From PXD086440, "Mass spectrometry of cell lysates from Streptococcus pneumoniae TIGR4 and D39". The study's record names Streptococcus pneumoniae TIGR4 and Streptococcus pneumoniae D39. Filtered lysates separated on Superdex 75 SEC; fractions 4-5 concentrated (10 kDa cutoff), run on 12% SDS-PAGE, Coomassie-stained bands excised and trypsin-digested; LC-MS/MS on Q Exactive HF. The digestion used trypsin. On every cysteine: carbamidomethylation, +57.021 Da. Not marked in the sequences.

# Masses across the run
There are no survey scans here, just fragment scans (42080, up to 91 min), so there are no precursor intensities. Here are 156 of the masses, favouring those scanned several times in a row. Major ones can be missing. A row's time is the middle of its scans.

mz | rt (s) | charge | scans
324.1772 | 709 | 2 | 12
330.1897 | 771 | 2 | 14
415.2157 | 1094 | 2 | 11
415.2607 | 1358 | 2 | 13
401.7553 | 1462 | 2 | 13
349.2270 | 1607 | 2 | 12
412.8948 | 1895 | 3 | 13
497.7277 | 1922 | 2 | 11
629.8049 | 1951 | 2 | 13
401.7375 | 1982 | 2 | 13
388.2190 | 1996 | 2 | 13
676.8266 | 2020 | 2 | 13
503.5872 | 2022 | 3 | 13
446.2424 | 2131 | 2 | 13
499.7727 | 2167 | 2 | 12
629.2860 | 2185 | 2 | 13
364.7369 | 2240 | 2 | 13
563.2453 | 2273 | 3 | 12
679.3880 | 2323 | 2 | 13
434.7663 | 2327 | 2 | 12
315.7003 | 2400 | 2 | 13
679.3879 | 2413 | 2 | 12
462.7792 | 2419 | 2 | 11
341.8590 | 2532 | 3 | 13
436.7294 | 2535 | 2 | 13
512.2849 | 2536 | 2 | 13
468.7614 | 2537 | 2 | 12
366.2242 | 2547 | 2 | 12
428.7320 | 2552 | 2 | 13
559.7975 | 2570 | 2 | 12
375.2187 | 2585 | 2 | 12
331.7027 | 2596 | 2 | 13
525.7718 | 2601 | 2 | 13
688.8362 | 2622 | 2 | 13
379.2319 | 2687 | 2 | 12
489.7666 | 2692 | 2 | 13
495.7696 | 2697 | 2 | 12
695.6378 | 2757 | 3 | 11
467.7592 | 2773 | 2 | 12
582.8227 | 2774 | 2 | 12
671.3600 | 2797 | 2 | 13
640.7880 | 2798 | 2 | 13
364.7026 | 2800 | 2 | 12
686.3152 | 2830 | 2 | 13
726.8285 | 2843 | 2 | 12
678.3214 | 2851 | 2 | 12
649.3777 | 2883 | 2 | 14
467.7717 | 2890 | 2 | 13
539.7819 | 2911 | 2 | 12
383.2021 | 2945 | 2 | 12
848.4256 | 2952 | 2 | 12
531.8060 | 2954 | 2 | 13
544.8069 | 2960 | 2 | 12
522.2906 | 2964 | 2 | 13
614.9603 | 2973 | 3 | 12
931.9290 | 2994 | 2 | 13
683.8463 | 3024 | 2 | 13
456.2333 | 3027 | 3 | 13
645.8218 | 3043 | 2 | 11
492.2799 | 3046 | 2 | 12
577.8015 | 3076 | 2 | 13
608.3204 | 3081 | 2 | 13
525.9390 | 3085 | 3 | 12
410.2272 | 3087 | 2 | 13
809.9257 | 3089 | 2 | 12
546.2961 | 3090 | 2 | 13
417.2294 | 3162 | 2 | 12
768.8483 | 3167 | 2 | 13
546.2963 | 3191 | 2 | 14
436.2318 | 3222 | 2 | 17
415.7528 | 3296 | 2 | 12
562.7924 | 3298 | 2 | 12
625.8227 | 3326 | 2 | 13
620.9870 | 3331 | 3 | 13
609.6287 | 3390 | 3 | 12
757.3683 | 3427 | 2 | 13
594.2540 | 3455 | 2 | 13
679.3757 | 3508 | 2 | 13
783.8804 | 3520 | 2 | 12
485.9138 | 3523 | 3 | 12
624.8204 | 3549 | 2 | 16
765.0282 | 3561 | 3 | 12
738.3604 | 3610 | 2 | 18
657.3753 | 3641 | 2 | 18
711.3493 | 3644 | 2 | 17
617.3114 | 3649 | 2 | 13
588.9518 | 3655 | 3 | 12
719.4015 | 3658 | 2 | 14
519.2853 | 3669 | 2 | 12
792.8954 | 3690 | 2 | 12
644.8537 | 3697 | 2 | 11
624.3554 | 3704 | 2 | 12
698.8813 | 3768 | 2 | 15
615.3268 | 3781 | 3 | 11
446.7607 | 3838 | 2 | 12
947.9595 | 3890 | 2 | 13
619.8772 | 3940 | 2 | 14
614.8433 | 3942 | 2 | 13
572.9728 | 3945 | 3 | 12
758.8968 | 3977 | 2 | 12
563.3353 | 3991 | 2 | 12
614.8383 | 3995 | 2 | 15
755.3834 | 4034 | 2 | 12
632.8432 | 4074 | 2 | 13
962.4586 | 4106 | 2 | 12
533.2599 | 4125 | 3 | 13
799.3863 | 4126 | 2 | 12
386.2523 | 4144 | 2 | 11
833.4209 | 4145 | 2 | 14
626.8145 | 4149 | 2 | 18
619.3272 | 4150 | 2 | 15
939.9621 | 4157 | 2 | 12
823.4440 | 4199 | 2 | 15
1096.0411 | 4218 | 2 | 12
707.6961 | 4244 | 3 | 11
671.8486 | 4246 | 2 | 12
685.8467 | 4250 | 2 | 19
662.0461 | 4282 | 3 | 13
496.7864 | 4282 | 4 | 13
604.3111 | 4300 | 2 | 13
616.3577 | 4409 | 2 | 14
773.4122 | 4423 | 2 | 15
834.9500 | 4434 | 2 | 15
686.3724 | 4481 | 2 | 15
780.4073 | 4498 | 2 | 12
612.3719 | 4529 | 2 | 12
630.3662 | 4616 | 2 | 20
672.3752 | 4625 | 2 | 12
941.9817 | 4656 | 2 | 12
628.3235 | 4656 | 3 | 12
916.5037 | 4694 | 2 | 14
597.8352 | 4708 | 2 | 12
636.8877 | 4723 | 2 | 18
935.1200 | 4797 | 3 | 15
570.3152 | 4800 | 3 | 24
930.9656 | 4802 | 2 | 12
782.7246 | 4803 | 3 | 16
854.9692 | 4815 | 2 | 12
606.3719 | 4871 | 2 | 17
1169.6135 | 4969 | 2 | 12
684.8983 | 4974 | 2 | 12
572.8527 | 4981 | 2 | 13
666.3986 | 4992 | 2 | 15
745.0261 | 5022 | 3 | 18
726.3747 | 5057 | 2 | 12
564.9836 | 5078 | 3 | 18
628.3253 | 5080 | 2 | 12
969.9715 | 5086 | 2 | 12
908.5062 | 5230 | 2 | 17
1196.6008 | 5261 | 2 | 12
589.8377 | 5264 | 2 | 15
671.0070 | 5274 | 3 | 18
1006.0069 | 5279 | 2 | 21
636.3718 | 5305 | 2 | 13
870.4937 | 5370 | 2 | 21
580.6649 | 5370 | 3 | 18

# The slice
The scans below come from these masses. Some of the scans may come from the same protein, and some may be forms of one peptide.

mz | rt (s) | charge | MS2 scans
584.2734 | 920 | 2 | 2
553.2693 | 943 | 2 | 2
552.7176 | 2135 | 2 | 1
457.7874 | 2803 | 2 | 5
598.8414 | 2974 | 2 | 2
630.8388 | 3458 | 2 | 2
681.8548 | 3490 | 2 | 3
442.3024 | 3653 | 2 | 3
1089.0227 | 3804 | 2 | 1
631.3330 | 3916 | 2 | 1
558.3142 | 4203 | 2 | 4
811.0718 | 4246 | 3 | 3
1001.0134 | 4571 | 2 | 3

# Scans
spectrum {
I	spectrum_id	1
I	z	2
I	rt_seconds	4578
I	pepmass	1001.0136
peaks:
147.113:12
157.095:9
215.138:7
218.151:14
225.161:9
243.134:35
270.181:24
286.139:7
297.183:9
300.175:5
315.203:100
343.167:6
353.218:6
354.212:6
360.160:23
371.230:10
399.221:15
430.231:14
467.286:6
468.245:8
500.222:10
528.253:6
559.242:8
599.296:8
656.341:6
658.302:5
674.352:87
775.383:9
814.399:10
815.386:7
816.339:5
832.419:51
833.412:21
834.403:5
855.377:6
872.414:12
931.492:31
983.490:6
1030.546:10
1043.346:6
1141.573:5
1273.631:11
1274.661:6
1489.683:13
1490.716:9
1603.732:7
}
Top hit: GVLELSEDQVVGTPFDPAK [confident]
Assignments:
315.20: y3
674.35: y6
832.42: y8
243.13: int. LE
931.49: y9
270.18: b3
399.22: b4
430.23: y4
218.15: y2
147.11: y1
1273.63: y12
814.40: y8-H2O
371.23: a4
1030.55: y10
157.10: b2
815.39: y8-NH3
215.14: int. LE-CO
656.34: y6-H2O
1141.57: y11-NH3

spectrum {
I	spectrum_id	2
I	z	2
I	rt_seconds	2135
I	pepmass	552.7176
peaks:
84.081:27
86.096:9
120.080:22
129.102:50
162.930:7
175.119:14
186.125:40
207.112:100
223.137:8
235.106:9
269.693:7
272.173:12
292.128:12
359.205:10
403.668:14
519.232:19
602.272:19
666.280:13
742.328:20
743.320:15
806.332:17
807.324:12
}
Top hit: SFGM[Oxidation]M[Oxidation]CSPR [confident]
Assignments:
207.11: a2
120.08: imm F
519.23: y4
602.27: y5-CH4SO
806.33: y7-CH4SO
175.12: y1
666.28: y5
292.13: b3
272.17: y2
359.21: y3
235.11: b2

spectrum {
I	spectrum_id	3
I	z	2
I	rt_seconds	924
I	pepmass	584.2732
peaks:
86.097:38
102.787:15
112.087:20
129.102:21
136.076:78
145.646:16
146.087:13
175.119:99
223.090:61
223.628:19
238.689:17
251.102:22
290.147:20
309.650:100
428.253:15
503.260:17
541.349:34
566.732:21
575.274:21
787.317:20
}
Top hit: YSLADGDRDR [fairly confident]
Assignments:
309.65: y5^2
175.12: y1
136.08: imm Y
86.10: imm L/I
251.10: b2
575.27: p-H2O^2
112.09: imm R-NH3
290.15: y2

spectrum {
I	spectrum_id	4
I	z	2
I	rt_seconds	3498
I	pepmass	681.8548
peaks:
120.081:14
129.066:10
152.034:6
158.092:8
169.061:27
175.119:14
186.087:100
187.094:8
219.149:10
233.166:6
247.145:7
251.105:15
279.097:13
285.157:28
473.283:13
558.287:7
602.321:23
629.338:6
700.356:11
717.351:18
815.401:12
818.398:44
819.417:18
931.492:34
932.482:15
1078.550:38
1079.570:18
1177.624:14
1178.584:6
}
Top hit: GQVFLTDEQVAR [confident]
Assignments:
186.09: b2
818.40: y7
1078.55: y9
285.16: b3
169.06: b2-NH3
602.32: y5
717.35: y6
120.08: imm F
1177.62: y10
175.12: y1
473.28: y4
219.15: int. VF-CO
158.09: a2
247.15: int. VF

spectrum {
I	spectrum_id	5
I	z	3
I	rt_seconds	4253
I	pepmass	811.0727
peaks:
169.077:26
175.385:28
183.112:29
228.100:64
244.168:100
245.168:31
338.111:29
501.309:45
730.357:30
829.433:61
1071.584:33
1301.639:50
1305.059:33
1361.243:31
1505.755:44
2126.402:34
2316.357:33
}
Top hit: LNQELQAEGFTEEIVNDKEPK [fairly confident]
Assignments:
244.17: y2
829.43: y7
1301.64: y11
501.31: y4
1505.76: y13
1071.58: y9

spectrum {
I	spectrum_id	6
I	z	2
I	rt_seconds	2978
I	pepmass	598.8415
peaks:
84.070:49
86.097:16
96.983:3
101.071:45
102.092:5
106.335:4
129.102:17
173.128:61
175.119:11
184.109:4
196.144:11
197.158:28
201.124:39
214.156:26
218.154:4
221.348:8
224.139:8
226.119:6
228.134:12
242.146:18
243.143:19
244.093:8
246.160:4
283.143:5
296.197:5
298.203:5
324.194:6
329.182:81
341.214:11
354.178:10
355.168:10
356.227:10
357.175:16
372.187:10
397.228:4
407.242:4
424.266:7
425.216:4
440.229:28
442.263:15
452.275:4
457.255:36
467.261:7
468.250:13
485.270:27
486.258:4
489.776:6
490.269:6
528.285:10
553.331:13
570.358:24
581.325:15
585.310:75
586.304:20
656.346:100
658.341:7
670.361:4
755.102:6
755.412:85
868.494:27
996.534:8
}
Top hit: TVQIVAGAPNAR [confident]
Assignments:
656.35: y7
755.41: y8
329.18: b3
585.31: y6
173.13: a2
101.07: imm Q
201.12: b2
457.26: y4
440.23: y4-NH3
868.49: y9
86.10: imm L/I
442.26: b4
228.13: int. VQ
175.12: y1
354.18: int. APNA
528.29: y5
490.27: y10-NH3^2
226.12: int. GAP
246.16: y2

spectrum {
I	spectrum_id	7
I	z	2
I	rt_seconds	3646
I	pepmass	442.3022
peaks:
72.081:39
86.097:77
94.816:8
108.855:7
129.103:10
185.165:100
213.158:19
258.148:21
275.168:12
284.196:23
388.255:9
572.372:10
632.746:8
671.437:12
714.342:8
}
Top hit: VIVAILQK [tentative]; else VIVAIIQK [tentative]
Assignments, taking the likeliest candidate:
185.17: a2
86.10: imm L/I
72.08: imm V
284.20: int. IVA
258.15: y2-NH3
213.16: b2
671.44: y6
275.17: y2
129.10: y1-H2O
572.37: y5
388.26: y3

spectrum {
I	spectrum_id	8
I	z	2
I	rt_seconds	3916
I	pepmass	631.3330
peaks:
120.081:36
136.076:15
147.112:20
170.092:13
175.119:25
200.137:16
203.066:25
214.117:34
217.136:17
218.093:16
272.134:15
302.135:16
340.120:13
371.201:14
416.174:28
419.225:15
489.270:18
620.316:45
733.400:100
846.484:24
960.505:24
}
Top hit: SDVNILMTVNR [fairly confident]; else SDVNIIMTVNR [doubtful]
Assignments, taking the likeliest candidate:
733.40: y6
620.32: y5
214.12: int. VN
416.17: b4
203.07: b2
175.12: y1
846.48: y7
489.27: y4
302.14: b3
272.13: y2-NH3
371.20: y3-NH3

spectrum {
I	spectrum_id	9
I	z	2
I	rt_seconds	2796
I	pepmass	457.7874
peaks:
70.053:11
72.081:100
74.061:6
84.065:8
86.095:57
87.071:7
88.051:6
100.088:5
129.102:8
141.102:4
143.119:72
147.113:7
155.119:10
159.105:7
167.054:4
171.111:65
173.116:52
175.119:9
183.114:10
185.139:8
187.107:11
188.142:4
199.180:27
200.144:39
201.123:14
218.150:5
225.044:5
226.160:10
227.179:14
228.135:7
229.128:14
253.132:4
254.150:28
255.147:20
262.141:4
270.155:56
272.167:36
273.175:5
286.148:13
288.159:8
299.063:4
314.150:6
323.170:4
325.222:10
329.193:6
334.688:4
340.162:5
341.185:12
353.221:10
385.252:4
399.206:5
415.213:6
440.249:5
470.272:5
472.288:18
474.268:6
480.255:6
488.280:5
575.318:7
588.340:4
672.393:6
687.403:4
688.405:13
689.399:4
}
Top hit: ILLTTTPR [confident]
Assignments:
86.10: imm L/I
272.17: y2
199.18: a2
255.15: y2-NH3
229.13: y4-NH3^2
227.18: b2
688.41: y6
175.12: y1
288.16: y5^2
575.32: y5
74.06: imm T
474.27: y4

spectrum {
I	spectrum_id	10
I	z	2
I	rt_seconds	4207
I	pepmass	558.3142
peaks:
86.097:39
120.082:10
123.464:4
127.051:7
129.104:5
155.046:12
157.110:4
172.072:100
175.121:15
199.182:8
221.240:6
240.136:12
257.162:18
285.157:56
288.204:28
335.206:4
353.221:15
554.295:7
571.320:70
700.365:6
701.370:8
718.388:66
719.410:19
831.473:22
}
Top hit: GNLIFPGELR [confident]
Assignments:
172.07: b2
571.32: y5
718.39: y6
285.16: b3
86.10: imm L/I
288.20: y2
831.47: y7
257.16: a3
175.12: y1
155.05: b2-NH3
120.08: imm F
554.30: y5-NH3
157.11: y1-H2O

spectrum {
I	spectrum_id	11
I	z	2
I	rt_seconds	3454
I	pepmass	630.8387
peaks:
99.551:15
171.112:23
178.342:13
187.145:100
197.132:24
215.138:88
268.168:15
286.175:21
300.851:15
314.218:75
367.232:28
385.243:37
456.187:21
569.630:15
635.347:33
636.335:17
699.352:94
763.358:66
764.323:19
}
Top hit: TIVALPGAM[Oxidation]M[Oxidation]PK [fairly confident]
Assignments:
187.15: a2
699.35: y7-CH4SO
215.14: b2
763.36: y7
385.24: b4
367.23: b4-H2O
197.13: b2-H2O
171.11: int. VA
268.17: int. LPG

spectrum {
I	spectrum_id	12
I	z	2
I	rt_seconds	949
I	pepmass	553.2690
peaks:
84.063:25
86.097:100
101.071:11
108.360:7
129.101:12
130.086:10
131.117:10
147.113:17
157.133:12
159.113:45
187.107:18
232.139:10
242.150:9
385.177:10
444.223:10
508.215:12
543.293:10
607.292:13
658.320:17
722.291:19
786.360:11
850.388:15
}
Top hit: AAIQDVM[Oxidation]EGR [fairly confident]
Assignments:
86.10: imm L/I
658.32: y6-CH4SO
850.39: y7
607.29: y5
508.22: y4
101.07: imm Q
444.22: y4-CH4SO
232.14: y2

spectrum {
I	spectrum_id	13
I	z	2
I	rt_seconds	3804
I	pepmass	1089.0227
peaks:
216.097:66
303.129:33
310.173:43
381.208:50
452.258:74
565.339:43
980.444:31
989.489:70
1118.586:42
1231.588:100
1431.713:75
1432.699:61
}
Top hit: SSQNTDLTVNQSSSYLAAYK [fairly confident]
Assignments:
1231.59: y11
1431.71: y13
452.26: y4
989.49: y9
216.10: int. SQ
381.21: y3
565.34: y5
310.17: y2
303.13: b3

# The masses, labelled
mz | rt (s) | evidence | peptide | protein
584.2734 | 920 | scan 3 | YSLADGDRDR | cps2A
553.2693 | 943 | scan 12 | AAIQDVM[Oxidation]EGR | cps2A
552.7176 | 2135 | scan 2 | SFGM[Oxidation]M[Oxidation]CSPR | tRNA-binding domain-containing protein (A0A0H2ZLZ0)
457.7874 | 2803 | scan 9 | ILLTTTPR | cps2A
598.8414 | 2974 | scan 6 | TVQIVAGAPNAR | a variant or close relative of tRNA-binding domain-containing protein (A0A0H2ZLZ0)
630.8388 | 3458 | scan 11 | TIVALPGAM[Oxidation]M[Oxidation]PK | tRNA-binding domain-containing protein (A0A0H2ZLZ0)
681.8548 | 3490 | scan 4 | GQVFLTDEQVAR | a variant or close relative of tRNA-binding domain-containing protein (A0A0H2ZLZ0)
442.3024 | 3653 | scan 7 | VIVAILQK (I or L uncertain) | cps2A
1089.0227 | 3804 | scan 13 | SSQNTDLTVNQSSSYLAAYK | cps2A
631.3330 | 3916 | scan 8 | SDVNILMTVNR | cps2A
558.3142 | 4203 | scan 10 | GNLIFPGELR | a variant or close relative of tRNA-binding domain-containing protein (A0A0H2ZLZ0)
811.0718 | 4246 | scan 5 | LNQELQAEGFTEEIVNDKEPK | tRNA-binding domain-containing protein (A0A0H2ZLZ0)
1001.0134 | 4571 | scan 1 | GVLELSEDQVVGTPFDPAK | tRNA-binding domain-containing protein (A0A0H2ZLZ0)

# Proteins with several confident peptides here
- Scans 1, 2, 4, 5, 6, 10 and 11: 7 peptides of tRNA-binding domain-containing protein (SPD_1713, A0A0H2ZLZ0) or of its close relatives.
- Scans 3, 7, 8, 9, 12 and 13: 6 peptides of Cps2A (cps2A, Q9ZII9). These scans cover residues 153-172, 245-255, 260-267, 365-374, 381-388 and 472-481 of its 481 residues.